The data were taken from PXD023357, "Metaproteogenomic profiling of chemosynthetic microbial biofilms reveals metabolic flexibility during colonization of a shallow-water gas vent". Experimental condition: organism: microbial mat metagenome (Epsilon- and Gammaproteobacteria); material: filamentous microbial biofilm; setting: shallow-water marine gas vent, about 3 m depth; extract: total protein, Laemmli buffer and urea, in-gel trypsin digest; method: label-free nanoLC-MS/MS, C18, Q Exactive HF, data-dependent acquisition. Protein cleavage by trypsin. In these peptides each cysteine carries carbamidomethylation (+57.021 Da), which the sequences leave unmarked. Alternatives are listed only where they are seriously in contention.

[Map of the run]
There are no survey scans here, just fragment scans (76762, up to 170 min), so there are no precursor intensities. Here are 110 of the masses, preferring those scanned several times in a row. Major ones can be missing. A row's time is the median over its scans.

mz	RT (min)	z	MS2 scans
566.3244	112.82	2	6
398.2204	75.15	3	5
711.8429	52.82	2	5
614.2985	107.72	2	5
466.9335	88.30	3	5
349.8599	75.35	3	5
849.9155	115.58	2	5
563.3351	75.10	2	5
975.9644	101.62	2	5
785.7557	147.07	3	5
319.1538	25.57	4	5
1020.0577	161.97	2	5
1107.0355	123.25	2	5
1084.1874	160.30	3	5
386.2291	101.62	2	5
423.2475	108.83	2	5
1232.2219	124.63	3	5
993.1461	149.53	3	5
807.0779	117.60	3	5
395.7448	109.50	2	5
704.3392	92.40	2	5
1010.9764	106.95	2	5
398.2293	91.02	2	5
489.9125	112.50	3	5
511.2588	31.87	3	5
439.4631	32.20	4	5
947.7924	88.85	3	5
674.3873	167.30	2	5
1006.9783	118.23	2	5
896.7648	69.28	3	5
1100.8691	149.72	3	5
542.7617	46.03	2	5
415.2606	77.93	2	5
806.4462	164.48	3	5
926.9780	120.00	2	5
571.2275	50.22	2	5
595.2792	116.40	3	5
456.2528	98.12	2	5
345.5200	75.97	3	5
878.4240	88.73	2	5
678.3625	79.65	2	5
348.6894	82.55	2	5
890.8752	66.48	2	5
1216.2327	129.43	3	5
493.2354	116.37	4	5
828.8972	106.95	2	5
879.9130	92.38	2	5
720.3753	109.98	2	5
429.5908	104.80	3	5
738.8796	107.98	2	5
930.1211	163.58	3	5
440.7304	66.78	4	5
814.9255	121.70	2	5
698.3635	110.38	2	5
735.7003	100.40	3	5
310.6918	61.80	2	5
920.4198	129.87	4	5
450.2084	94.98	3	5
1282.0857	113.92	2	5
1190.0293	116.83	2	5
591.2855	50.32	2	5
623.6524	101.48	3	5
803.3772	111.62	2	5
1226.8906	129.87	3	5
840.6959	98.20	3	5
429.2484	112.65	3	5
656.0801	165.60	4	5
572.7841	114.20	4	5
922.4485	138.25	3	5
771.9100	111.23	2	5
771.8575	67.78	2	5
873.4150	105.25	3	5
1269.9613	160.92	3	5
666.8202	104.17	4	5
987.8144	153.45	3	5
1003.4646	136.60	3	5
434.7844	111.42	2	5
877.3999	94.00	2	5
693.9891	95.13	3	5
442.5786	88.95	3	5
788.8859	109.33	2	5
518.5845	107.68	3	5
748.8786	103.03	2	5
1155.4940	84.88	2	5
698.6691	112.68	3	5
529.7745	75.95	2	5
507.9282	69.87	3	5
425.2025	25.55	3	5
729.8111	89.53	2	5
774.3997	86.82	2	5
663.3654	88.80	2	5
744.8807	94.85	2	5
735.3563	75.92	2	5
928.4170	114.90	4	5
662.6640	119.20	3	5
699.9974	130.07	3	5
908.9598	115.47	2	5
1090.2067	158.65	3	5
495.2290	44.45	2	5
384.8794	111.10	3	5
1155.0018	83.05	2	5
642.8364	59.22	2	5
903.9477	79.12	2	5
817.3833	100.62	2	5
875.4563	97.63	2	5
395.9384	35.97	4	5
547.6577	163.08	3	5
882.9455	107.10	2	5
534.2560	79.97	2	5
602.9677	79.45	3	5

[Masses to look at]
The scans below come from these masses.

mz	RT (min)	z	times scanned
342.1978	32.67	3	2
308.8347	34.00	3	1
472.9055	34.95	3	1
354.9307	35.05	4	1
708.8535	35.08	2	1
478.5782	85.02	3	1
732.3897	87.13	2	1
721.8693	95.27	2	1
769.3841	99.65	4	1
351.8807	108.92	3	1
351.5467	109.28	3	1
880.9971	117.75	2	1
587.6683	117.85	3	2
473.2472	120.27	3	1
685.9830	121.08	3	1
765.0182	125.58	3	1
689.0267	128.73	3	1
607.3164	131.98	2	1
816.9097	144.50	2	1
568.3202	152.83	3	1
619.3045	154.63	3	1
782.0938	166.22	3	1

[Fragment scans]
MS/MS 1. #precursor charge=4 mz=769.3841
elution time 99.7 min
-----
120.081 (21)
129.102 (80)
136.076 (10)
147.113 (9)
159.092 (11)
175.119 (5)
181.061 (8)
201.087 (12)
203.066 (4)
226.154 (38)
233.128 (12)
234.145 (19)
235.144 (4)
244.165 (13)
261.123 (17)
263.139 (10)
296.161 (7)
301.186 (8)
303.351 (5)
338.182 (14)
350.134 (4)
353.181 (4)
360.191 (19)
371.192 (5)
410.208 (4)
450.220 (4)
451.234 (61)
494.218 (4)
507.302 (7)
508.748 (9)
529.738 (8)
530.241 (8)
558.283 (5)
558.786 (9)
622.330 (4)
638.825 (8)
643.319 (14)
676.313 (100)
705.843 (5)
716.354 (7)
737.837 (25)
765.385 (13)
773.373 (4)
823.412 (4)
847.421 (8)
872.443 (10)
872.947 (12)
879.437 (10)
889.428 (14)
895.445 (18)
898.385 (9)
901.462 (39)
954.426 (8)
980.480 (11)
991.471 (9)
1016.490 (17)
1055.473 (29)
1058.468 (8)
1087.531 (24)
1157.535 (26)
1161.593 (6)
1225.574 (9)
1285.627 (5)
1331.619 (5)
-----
Proposed sequence: SDFWDKHAAVKPYVVTDVDPKPT[+27.9949]SESK [80%]; else SDFWDKHAAVKPYVVTDVDPKPTS[+27.9949]ESK [10%]
Assignments (top candidate):
147.113,y1
234.145,y2
450.220,y4
676.313,y6
901.462,y8
451.234,y8^2
1016.490,y9
508.748,y9^2
558.283,y10^2
1331.619,y12
765.385,y14^2
895.445,y16^2
203.066,b2
350.134,b3
494.218,b8^2
1058.468,b9
529.738,b9^2
1157.535,b10
1285.627,b11
643.319,b11^2
773.373,b13^2
872.443,b15^2
980.480,b17^2
1087.531,b19^2
129.102,y1-18
898.385,b7-18
226.154,internal-KP
233.128,internal-PY-28
235.144,internal-YV-28
261.123,internal-PY
263.139,internal-YV
360.191,internal-PYV
120.081,imm. F
136.076,imm. Y
159.092,imm. W
530.241,b9^2+i
872.947,b15^2+i

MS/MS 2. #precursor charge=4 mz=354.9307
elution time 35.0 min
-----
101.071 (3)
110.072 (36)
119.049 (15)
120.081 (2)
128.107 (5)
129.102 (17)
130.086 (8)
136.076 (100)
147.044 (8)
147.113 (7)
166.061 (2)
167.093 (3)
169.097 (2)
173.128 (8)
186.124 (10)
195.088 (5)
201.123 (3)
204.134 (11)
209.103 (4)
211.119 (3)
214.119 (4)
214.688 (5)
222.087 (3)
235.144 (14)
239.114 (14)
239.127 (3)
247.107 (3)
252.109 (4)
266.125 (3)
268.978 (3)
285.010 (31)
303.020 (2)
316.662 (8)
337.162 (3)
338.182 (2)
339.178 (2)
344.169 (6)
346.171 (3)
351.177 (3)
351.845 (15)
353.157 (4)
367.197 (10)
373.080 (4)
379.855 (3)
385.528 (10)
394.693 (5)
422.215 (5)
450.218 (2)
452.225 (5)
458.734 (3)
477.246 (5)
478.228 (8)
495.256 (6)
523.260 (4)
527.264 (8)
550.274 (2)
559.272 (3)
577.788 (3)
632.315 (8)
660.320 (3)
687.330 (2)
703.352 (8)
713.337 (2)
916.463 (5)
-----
Proposed sequence: YVTHNVAHQYGK [99%]
Assignments:
147.113,y1
204.134,y2
367.197,y3
495.256,y4
632.315,y5
316.662,y5^2
703.352,y6
916.463,y8
458.734,y8^2
527.264,y9^2
351.845,y9^3
577.788,y10^2
385.528,y10^3
129.102,y1-18
130.086,y1-17
186.124,y2-18
477.246,y4-18
478.228,y4-17
450.218,y8-17^2
235.144,a2
173.128,internal-VT-28
201.123,internal-VT
209.103,internal-AH
211.119,internal-TH-28
214.119,internal-NV
239.114,internal-TH
252.109,internal-HN
266.125,internal-HQ
337.162,internal-AHQ
338.182,internal-VTH
351.177,internal-HNV
353.157,internal-THN
422.215,internal-HNVA
452.225,internal-VTHN
101.071,imm. Q
110.072,imm. H
136.076,imm. Y

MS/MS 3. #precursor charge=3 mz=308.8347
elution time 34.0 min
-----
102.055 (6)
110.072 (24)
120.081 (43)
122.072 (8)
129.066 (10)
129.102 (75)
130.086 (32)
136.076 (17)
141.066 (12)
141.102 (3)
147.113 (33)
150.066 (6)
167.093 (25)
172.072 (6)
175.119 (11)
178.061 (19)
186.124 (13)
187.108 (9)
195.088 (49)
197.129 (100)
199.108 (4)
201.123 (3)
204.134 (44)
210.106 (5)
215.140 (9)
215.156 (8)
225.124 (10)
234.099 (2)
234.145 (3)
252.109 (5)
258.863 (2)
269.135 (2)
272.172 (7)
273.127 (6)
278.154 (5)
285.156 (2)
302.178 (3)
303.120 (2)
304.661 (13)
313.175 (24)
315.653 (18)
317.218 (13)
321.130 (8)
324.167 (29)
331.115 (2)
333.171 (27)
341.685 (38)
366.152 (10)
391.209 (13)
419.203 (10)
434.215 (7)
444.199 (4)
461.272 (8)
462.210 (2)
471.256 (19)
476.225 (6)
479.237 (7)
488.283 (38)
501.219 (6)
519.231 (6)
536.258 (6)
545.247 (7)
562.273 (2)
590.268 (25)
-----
Proposed sequence: ELGHGNLGK [98%]
Assignments:
147.113,y1
204.134,y2
317.218,y3
488.283,y5
313.175,y6^2
341.685,y7^2
129.102,y1-18
130.086,y1-17
186.124,y2-18
187.108,y2-17
471.256,y5-17
304.661,y6-17^2
333.171,y7-17^2
225.124,b2-18
419.203,b4-18
210.106,b4-18^2
476.225,b5-18
590.268,b6-18
102.055,a1
215.140,a2
252.109,internal-GHG
285.156,internal-GNL
366.152,internal-GHGN
110.072,imm. H

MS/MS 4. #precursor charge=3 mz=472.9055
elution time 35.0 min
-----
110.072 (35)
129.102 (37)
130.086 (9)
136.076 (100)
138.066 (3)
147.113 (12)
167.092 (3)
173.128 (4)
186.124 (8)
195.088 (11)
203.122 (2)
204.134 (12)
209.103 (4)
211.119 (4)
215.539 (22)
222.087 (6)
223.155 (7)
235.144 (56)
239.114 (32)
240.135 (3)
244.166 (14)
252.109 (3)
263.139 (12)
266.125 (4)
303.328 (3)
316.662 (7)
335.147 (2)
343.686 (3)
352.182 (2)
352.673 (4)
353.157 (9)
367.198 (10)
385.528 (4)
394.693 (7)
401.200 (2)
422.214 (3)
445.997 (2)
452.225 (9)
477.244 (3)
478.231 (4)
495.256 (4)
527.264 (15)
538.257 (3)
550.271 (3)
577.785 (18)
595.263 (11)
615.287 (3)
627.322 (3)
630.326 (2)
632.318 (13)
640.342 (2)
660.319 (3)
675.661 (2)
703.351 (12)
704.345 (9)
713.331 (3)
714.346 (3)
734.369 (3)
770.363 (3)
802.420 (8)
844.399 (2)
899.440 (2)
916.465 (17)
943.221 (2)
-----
The same neutral mass as scan 2, at another charge and at about the same time. The peaks in common include that scan's y4, y5, y5^2, y6, y8, y9^2, y10^2 and y10^3.
Proposed sequence: YVTHNVAHQYGK [99%]
Assignments:
147.113,y1
204.134,y2
367.198,y3
495.256,y4
632.318,y5
316.662,y5^2
703.351,y6
352.182,y6^2
802.420,y7
916.465,y8
527.264,y9^2
577.785,y10^2
385.528,y10^3
627.322,y11^2
263.139,b2
615.287,b5
129.102,y1-18
130.086,y1-17
186.124,y2-18
477.244,y4-18
478.231,y4-17
899.440,y8-17
235.144,a2
209.103,internal-AH
211.119,internal-TH-28
239.114,internal-TH
252.109,internal-HN
266.125,internal-HQ
335.147,internal-THN-18
353.157,internal-THN
422.214,internal-HNVA
452.225,internal-VTHN
110.072,imm. H
136.076,imm. Y

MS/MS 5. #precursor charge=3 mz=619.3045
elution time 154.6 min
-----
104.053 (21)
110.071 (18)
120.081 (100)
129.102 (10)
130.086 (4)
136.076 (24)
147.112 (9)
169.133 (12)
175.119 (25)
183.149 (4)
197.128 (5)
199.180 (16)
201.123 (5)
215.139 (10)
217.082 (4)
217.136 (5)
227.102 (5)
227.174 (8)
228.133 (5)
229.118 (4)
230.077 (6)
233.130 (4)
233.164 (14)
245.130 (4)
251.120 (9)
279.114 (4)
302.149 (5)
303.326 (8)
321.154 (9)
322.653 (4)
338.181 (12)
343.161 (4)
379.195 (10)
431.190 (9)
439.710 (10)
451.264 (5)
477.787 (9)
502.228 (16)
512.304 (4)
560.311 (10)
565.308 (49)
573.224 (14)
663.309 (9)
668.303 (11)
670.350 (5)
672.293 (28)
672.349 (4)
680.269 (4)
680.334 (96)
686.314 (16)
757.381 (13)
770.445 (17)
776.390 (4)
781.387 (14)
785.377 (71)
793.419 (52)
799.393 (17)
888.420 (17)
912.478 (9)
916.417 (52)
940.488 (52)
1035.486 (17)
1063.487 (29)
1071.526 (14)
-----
Proposed sequence: DEGRDVLMFIDNIYR [99%]
Assignments:
175.119,y1
338.181,y2
451.264,y3
565.308,y4
680.334,y5
793.419,y6
940.488,y7
1071.526,y8
573.224,b5
672.293,b6
785.377,b7
916.417,b8
1063.487,b9
321.154,y2-17
663.309,y5-17
776.390,y6-17
217.082,a2
757.381,a7
888.420,a8
1035.486,a9
201.123,internal-ID-28
217.136,internal-LM-28
228.133,internal-NI
229.118,internal-ID
230.077,internal-DN
245.130,internal-LM
251.120,internal-MF-28
279.114,internal-MF
343.161,internal-IDN
104.053,imm. M
120.081,imm. F
136.076,imm. Y

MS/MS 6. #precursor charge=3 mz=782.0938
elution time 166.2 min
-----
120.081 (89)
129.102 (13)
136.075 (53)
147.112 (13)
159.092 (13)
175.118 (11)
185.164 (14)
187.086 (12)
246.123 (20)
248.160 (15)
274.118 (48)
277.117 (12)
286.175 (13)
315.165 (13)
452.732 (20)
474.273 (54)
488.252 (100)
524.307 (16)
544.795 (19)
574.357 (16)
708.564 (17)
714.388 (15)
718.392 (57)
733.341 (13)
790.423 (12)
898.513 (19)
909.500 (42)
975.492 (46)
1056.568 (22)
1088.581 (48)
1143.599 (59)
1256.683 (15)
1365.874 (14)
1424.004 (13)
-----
Proposed sequence: RPPDNPINALISFGNTLLYTK [99%]
Assignments:
147.112,y1
248.160,y2
524.307,y4
909.500,y8
1056.568,y9
1143.599,y10
1256.683,y11
790.423,b7
452.732,b8^2
975.492,b9
488.252,b9^2
1088.581,b10
544.795,b10^2
718.392,b13^2
129.102,y1-18
120.081,imm. F
136.075,imm. Y

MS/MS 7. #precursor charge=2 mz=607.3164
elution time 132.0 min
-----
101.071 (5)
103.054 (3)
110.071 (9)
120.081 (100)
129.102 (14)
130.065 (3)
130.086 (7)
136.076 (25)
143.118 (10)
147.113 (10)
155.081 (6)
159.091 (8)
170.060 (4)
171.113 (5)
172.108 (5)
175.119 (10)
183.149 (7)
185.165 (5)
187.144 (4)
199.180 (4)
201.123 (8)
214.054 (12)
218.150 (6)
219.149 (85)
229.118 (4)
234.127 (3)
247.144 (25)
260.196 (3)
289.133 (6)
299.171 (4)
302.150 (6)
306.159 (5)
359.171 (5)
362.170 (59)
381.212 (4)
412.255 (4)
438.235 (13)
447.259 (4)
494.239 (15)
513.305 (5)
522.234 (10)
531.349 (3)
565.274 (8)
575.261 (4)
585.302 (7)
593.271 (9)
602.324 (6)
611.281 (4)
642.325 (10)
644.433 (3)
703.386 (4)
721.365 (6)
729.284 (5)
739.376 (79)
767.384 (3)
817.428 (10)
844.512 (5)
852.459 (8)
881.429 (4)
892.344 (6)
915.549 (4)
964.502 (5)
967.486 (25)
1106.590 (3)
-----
Proposed sequence: FVDLPGFGYAK [99%]
Assignments:
147.113,y1
218.150,y2
381.212,y3
438.235,y4
585.302,y5
642.325,y6
739.376,y7
852.459,y8
967.486,y9
247.144,b2
362.170,b3
129.102,y1-18
130.086,y1-17
201.123,y2-17
219.149,a2
155.081,internal-PG
229.118,internal-DL
302.150,internal-PGF
359.171,internal-PGFG
522.234,internal-PGFGY
593.271,internal-PGFGYA
120.081,imm. F
136.076,imm. Y

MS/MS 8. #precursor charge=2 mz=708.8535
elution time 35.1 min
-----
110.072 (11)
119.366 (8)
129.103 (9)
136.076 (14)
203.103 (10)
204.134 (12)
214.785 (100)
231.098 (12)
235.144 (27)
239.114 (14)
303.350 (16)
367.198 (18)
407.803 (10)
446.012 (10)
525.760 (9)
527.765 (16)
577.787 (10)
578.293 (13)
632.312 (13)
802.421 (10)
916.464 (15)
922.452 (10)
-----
Same neutral mass as scan 2, at another charge and at about the same time. The peaks in common include that scan's y2, y3, y5, y8 and y10^2.
Proposed sequence: YVTHNVAHQYGK [99%]
Assignments:
204.134,y2
367.198,y3
632.312,y5
802.421,y7
916.464,y8
577.787,y10^2
922.452,b8
525.760,b9^2
129.103,y1-18
235.144,a2
239.114,internal-TH
110.072,imm. H
136.076,imm. Y
578.293,y10^2+i

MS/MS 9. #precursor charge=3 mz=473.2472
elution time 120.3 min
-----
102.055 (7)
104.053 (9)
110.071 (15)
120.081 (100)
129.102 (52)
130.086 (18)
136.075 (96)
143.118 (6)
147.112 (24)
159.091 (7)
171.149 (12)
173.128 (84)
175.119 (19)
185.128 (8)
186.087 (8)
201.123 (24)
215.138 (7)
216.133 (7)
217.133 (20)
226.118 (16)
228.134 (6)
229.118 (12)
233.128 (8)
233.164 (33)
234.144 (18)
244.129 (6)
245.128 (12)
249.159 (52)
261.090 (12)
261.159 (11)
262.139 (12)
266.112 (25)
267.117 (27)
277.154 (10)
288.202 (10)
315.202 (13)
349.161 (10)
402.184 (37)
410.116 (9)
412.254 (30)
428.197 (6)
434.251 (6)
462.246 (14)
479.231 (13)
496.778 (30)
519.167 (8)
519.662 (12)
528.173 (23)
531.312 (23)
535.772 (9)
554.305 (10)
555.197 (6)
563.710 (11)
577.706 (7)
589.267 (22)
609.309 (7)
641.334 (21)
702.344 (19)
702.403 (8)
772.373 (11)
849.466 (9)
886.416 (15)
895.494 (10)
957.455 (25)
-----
Proposed sequence: SLFLANMSHEIR [98%]
Assignments:
175.119,y1
288.202,y2
554.305,y4
641.334,y5
772.373,y6
886.416,y7
957.455,y8
479.231,y8^2
535.772,y9^2
609.309,y10^2
201.123,b2
173.128,a2
102.055,imm. E
104.053,imm. M
110.071,imm. H
120.081,imm. F

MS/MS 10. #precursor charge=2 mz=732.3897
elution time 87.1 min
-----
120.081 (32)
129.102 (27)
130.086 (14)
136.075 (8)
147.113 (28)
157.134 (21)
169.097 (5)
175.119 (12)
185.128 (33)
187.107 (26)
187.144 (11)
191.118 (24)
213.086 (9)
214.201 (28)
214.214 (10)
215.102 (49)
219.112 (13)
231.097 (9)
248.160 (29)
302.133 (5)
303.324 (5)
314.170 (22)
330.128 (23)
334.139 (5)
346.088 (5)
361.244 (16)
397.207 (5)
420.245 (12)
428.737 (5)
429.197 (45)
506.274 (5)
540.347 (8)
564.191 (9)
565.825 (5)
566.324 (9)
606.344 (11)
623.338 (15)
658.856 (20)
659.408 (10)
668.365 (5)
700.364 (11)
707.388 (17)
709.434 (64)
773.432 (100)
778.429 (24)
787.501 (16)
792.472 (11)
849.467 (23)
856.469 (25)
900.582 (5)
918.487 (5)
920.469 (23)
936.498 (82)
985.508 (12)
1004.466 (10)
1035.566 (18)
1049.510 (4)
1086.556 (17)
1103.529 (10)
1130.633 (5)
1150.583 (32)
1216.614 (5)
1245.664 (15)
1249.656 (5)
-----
Proposed sequence: FAN[+0.9840]DDLKQAVLTK [99%]
Assignments:
147.113,y1
248.160,y2
361.244,y3
659.408,y6
787.501,y7
900.582,y8
1130.633,y10
565.825,y10^2
1245.664,y11
623.338,y11^2
658.856,y12^2
219.112,b2
334.139,b3
564.191,b5
1004.466,b9
1103.529,b10
1216.614,b11
129.102,y1-18
130.086,y1-17
191.118,a2
346.088,internal-N[+0.9840]DD
120.081,imm. F

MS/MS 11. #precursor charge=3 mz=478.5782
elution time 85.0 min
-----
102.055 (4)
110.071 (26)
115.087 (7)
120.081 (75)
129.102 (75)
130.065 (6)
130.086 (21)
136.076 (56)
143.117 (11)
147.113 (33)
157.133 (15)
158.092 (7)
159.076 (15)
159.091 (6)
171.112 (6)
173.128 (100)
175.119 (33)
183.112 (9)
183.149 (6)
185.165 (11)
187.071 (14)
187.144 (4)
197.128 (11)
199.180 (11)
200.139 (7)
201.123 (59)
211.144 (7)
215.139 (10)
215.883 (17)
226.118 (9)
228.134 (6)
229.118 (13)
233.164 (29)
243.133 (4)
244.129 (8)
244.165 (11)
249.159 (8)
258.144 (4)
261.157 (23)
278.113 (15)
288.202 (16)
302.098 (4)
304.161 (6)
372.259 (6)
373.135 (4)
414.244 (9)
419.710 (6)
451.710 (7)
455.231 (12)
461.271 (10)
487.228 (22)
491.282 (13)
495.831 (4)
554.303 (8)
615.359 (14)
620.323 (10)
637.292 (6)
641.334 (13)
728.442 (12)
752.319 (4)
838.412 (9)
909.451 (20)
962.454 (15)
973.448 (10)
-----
Compared with scan 9, the neutral mass is about 15.99 Da heavier. Recurring here: that scan's b2, y1, y2, y4 and y5. Moved by the same mass, divided by the ion's charge: that scan's y8 to 973.448, y8^2 to 487.228.
Proposed sequence: SLFLANM[+15.9949]SHEIR [98%]
Assignments:
175.119,y1
288.202,y2
554.303,y4
641.334,y5
451.710,y7^2
973.448,y8
487.228,y8^2
201.123,b2
461.271,b4
158.092,y1-17
838.412,y7-64
419.710,y7-64^2
909.451,y8-64
455.231,y8-64^2
183.112,b2-18
173.128,a2
102.055,imm. E
110.071,imm. H
120.081,imm. F

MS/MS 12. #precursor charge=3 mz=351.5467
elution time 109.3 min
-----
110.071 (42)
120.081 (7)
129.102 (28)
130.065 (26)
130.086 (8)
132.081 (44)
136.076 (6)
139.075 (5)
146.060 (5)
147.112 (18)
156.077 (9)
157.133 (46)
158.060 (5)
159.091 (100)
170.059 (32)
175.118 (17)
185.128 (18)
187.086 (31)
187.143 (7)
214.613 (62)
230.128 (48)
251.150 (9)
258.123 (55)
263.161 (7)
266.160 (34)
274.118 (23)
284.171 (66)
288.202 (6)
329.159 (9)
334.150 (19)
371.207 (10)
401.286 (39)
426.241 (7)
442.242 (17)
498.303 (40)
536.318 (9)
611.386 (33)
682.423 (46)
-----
Proposed sequence: LAWAITIHK [95%]
Assignments:
147.112,y1
284.171,y2
498.303,y4
611.386,y5
682.423,y6
185.128,b2
371.207,b3
442.242,b4
129.102,y1-18
130.086,y1-17
266.160,y2-18
426.241,y7-17^2
157.133,a2
230.128,internal-AW-28
251.150,internal-IH
258.123,internal-AW
329.159,internal-AWA
110.071,imm. H
159.091,imm. W

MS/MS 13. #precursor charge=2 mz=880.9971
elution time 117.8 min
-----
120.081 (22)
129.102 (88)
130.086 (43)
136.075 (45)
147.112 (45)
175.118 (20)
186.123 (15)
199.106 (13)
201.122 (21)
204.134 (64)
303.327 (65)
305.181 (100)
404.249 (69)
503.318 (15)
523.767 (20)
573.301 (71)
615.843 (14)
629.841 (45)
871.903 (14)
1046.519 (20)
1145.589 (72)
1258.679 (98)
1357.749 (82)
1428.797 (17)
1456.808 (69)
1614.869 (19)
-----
Proposed sequence: LAEGIRDQYVLVVTGK [90%]
Assignments:
147.112,y1
204.134,y2
305.181,y3
404.249,y4
503.318,y5
1046.519,b9
523.767,b9^2
1145.589,b10
573.301,b10^2
1258.679,b11
629.841,b11^2
1357.749,b12
1456.808,b13
1614.869,b15
129.102,y1-18
130.086,y1-17
186.123,y2-18
201.122,internal-VT
136.075,imm. Y

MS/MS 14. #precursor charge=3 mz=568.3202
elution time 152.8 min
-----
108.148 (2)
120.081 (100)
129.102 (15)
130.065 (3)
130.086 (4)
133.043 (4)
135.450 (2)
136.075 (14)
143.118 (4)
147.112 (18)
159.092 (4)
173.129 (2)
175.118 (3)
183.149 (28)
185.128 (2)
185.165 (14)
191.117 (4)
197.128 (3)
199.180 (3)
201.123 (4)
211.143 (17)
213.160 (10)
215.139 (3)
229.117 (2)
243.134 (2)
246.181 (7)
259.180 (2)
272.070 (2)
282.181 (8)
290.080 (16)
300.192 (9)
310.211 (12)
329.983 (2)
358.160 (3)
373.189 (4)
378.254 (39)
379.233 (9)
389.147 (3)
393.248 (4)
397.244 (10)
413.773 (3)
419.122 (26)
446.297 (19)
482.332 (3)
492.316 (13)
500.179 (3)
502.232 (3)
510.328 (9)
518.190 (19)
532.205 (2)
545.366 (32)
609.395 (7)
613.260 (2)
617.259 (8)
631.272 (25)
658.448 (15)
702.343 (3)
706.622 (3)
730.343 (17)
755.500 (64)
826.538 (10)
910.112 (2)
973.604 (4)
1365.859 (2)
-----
Proposed sequence: IVCEEVFAPIVSLVK [99%]
Assignments:
147.112,y1
246.181,y2
446.297,y4
545.366,y5
658.448,y6
755.500,y7
378.254,y7^2
826.538,y8
413.773,y8^2
973.604,y9
213.160,b2
373.189,b3
502.232,b4
631.272,b5
730.343,b6
129.102,y1-18
130.086,y1-17
215.139,y4-17^2
613.260,b5-18
185.165,a2
702.343,a6
173.129,internal-SL-28
183.149,internal-PI-28
201.123,internal-SL
211.143,internal-PI
229.117,internal-EV
272.070,internal-CE-18
282.181,internal-API
290.080,internal-CE
300.192,internal-IVS
310.211,internal-PIV
358.160,internal-EEV
389.147,internal-VCE
397.244,internal-PIVS
419.122,internal-CEE
510.328,internal-PIVSL
518.190,internal-VCEE
609.395,internal-PIVSLV
120.081,imm. F
133.043,imm. C(cam)

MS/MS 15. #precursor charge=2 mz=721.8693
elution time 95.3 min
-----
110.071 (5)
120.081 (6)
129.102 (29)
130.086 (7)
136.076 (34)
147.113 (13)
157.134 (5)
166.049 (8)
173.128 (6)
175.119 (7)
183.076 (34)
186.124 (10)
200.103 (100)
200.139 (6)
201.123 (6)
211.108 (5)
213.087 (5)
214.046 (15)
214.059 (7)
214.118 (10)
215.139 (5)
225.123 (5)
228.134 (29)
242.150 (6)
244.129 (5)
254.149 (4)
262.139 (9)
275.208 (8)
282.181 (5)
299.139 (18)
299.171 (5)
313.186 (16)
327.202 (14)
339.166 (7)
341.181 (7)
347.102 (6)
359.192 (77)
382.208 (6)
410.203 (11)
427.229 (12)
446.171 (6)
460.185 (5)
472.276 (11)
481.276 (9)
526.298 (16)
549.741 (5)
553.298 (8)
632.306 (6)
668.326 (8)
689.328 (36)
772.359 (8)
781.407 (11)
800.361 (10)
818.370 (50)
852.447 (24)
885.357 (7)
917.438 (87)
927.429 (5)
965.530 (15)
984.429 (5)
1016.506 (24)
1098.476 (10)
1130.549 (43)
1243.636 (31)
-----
Proposed sequence: AQLNVVEGCLPDK [99%]
Assignments:
147.113,y1
262.139,y2
359.192,y3
472.276,y4
632.306,y5
689.328,y6
818.370,y7
917.438,y8
1016.506,y9
1130.549,y10
1243.636,y11
200.103,b2
313.186,b3
427.229,b4
526.298,b5
129.102,y1-18
130.086,y1-17
244.129,y2-18
341.181,y3-18
800.361,y7-18
183.076,b2-17
410.203,b4-17
186.124,internal-NV-28
200.139,internal-LN-28
213.087,internal-PD
214.118,internal-NV
228.134,internal-LN
242.150,internal-QL
327.202,internal-LNV
347.102,internal-EGC
446.171,internal-VEGC
460.185,internal-EGCL

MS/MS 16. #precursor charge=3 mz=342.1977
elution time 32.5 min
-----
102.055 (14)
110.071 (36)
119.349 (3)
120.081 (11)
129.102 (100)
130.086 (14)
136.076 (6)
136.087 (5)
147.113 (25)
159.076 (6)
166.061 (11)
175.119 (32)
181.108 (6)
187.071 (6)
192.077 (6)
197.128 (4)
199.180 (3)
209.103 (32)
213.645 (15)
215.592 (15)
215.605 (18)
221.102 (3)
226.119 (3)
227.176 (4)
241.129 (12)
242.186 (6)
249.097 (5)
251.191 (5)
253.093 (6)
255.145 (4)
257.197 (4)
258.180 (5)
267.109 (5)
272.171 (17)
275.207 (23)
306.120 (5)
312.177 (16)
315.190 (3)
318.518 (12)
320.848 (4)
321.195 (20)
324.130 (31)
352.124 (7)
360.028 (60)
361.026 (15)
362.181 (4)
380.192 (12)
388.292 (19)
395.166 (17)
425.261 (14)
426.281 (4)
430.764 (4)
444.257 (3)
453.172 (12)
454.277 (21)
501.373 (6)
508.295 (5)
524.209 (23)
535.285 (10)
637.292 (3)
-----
Proposed sequence: AHDAELLKK [50%]; else AHDAELIKK [50%]
Assignments (top candidate):
147.113,y1
275.207,y2
388.292,y3
501.373,y4
251.191,y4^2
318.518,y8^3
209.103,b2
324.130,b3
395.166,b4
524.209,b5
637.292,b6
129.102,y1-18
130.086,y1-17
257.197,y2-18
258.180,y2-17
306.120,b3-18
181.108,a2
453.172,internal-HDAE
102.055,imm. E
110.071,imm. H

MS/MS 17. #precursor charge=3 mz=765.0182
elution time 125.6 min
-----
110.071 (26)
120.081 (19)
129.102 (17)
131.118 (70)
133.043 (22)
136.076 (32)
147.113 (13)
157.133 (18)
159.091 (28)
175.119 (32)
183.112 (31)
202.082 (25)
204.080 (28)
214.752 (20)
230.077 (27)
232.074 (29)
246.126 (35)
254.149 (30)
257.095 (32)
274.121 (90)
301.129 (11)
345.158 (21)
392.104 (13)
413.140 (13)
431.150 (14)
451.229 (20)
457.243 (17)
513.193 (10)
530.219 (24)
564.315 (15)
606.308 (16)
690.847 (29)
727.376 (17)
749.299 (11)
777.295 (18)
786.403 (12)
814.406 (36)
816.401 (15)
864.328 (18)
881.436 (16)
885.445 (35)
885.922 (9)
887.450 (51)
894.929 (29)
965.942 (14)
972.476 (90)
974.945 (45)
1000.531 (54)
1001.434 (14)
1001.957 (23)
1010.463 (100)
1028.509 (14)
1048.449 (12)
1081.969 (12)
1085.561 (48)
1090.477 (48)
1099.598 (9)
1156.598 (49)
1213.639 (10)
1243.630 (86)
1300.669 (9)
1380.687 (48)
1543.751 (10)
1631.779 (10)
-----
Proposed sequence: ICACGTSYHSALSASYLFER [99%]
Assignments:
175.119,y1
451.229,y3
564.315,y4
727.376,y5
814.406,y6
885.445,y7
972.476,y8
1085.561,y9
1156.598,y10
1243.630,y11
1380.687,y12
690.847,y12^2
1543.751,y13
894.929,y16^2
974.945,y17^2
1010.463,y18^2
1090.477,y19^2
274.121,b2
345.158,b3
885.922,y16-18^2
965.942,y17-18^2
1001.957,y18-17^2
1081.969,y19-17^2
246.126,a2
204.080,internal-CA-28
232.074,internal-CA
301.129,internal-YH
392.104,internal-CAC
110.071,imm. H
120.081,imm. F
133.043,imm. C(cam)
136.076,imm. Y

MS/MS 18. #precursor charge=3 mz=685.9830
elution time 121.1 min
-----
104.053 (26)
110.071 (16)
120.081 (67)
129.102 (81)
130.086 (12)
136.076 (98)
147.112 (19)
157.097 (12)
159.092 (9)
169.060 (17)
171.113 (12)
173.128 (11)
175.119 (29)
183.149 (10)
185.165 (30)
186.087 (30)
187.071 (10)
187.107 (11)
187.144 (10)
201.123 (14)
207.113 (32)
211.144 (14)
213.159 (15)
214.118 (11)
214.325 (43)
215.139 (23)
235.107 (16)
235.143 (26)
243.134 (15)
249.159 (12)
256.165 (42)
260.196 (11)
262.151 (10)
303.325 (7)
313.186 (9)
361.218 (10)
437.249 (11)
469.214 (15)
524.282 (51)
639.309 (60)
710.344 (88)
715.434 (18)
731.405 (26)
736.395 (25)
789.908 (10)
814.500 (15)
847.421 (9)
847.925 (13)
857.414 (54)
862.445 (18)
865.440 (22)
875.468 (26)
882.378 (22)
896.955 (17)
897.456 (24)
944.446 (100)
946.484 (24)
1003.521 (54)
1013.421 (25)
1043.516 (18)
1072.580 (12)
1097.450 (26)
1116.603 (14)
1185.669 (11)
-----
Proposed sequence: YKSSTEEGMVSFADYVSR [99%]
Assignments:
175.119,y1
262.151,y2
361.218,y3
524.282,y4
639.309,y5
710.344,y6
857.414,y7
944.446,y8
1043.516,y9
882.378,b8
1013.421,b9
169.060,internal-EG-18
187.071,internal-EG
187.107,internal-VS
207.113,internal-SF-28
235.107,internal-SF
104.053,imm. M
120.081,imm. F
136.076,imm. Y

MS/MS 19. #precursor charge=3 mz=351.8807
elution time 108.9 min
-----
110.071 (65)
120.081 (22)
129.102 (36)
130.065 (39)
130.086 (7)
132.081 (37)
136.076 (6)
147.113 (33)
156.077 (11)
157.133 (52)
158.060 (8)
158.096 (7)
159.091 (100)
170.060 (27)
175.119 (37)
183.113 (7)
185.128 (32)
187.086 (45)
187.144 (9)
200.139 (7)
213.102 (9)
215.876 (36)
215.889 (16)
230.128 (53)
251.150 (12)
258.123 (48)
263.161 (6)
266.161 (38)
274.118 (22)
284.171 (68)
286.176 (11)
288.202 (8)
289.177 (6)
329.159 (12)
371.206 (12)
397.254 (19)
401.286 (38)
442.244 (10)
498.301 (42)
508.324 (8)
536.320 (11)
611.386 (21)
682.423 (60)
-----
Proposed sequence: LAWAITIHK via the M+1 peak [99%]
Assignments:
147.113,y1
284.171,y2
397.254,y3
498.301,y4
611.386,y5
682.423,y6
185.128,b2
371.206,b3
442.244,b4
129.102,y1-18
130.086,y1-17
266.161,y2-18
157.133,a2
230.128,internal-AW-28
251.150,internal-IH
258.123,internal-AW
286.176,internal-AIT
329.159,internal-AWA
110.071,imm. H
159.091,imm. W

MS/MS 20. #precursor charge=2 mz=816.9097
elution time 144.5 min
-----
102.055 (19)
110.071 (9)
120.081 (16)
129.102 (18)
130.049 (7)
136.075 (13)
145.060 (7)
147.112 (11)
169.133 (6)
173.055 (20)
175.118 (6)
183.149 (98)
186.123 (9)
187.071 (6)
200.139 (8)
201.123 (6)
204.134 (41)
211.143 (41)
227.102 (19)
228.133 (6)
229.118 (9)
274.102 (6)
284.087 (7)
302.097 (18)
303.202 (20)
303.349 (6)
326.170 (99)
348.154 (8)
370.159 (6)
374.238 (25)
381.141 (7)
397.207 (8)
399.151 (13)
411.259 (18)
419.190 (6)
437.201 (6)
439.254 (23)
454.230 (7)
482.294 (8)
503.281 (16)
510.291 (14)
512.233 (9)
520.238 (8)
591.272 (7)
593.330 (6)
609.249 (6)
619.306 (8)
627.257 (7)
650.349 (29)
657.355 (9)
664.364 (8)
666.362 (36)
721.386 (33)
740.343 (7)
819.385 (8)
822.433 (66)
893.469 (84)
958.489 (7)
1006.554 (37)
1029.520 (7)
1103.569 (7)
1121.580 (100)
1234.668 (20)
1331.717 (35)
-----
Proposed sequence: DGEPIDLATAFEAVGK [99%]
Assignments:
147.112,y1
204.134,y2
303.202,y3
374.238,y4
503.281,y5
650.349,y6
721.386,y7
822.433,y8
893.469,y9
1006.554,y10
1121.580,y11
1234.668,y12
1331.717,y13
666.362,y13^2
173.055,b2
302.097,b3
399.151,b4
512.233,b5
627.257,b6
740.343,b7
129.102,y1-18
186.123,y2-18
1103.569,y11-18
657.355,y13-18^2
284.087,b3-18
381.141,b4-18
609.249,b6-18
145.060,a2
274.102,a3
183.149,internal-PI-28
187.071,internal-GE
201.123,internal-ID-28
211.143,internal-PI
227.102,internal-EP
228.133,internal-AVG
229.118,internal-ID
326.170,internal-PID
348.154,internal-AFE
397.207,internal-GEPI
419.190,internal-AFEA
439.254,internal-PIDL
510.291,internal-PIDLA
102.055,imm. E
120.081,imm. F

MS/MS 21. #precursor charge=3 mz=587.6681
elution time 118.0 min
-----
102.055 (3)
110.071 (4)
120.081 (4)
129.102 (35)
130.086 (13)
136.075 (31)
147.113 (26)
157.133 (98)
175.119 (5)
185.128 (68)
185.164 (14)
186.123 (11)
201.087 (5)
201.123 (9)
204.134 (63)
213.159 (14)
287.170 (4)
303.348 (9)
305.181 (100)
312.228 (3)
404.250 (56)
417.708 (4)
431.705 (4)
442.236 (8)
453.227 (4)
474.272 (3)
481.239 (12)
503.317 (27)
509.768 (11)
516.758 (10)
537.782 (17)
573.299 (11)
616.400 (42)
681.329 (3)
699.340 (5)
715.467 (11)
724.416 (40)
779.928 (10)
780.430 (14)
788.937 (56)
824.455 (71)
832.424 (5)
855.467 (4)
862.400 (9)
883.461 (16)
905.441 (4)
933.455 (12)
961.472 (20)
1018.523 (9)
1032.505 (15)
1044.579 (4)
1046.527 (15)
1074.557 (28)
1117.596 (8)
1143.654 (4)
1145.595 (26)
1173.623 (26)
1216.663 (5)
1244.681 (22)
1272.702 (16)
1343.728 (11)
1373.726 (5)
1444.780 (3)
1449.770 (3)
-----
Same neutral mass as scan 13, at another charge and at about the same time. Shared peaks include that scan's b9, b10, b10^2, y1, y2, y3, y4 and y5.
Proposed sequence: LAEGIRDQYVLVVTGK [99%]
Assignments:
147.113,y1
204.134,y2
305.181,y3
404.250,y4
503.317,y5
616.400,y6
715.467,y7
724.416,y13^2
788.937,y14^2
824.455,y15^2
185.128,b2
883.461,b8
442.236,b8^2
1046.527,b9
1145.595,b10
573.299,b10^2
129.102,y1-18
130.086,y1-17
186.123,y2-18
287.170,y3-18
779.928,y14-18^2
780.430,y14-17^2
157.133,a2
855.467,a8
1018.523,a9
1117.596,a10
185.164,internal-VL-28
201.087,internal-AE
201.123,internal-VT
213.159,internal-VL
312.228,internal-VLV
102.055,imm. E
136.075,imm. Y

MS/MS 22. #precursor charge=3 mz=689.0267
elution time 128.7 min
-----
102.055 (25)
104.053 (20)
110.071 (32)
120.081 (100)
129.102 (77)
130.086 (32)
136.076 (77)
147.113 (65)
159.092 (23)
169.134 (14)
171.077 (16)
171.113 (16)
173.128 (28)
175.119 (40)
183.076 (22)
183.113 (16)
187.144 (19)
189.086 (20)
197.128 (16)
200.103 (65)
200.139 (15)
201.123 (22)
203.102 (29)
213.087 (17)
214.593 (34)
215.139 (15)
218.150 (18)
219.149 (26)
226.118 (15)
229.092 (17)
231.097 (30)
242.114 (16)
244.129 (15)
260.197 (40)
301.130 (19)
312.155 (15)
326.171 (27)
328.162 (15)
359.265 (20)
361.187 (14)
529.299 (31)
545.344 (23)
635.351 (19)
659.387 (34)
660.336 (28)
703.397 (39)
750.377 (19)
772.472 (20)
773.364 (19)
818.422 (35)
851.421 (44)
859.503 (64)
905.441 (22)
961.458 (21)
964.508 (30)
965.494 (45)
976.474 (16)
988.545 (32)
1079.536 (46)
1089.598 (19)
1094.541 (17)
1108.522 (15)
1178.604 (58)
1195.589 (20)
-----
Proposed sequence: KDSVVMTSGATESINWVIK [99%]
Assignments:
147.113,y1
260.197,y2
359.265,y3
545.344,y4
659.387,y5
772.472,y6
859.503,y7
988.545,y8
1089.598,y9
818.422,y15^2
244.129,b2
529.299,b5
660.336,b6
905.441,b9
976.474,b10
129.102,y1-18
130.086,y1-17
226.118,b2-18
102.055,imm. E
104.053,imm. M
159.092,imm. W

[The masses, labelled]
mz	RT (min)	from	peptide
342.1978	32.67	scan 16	AHDAELLKK (I or L uncertain)
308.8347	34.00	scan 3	ELGHGNLGK
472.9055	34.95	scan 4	YVTHNVAHQYGK
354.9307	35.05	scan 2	YVTHNVAHQYGK
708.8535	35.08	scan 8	YVTHNVAHQYGK
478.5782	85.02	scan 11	SLFLANM[+15.9949]SHEIR
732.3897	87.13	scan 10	FAN[+0.9840]DDLKQAVLTK
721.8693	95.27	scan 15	AQLNVVEGCLPDK
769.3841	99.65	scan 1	SDFWDKHAAVKPYVVTDVDPKPT[+27.9949]SESK (site uncertain)
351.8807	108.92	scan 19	LAWAITIHK via the M+1 peak
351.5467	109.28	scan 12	LAWAITIHK
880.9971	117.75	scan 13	LAEGIRDQYVLVVTGK
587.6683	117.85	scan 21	LAEGIRDQYVLVVTGK
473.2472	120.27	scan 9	SLFLANMSHEIR
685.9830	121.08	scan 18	YKSSTEEGMVSFADYVSR
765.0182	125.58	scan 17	ICACGTSYHSALSASYLFER
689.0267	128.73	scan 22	KDSVVMTSGATESINWVIK
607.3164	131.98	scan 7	FVDLPGFGYAK
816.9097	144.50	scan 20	DGEPIDLATAFEAVGK
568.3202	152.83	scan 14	IVCEEVFAPIVSLVK
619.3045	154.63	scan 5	DEGRDVLMFIDNIYR
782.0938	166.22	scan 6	RPPDNPINALISFGNTLLYTK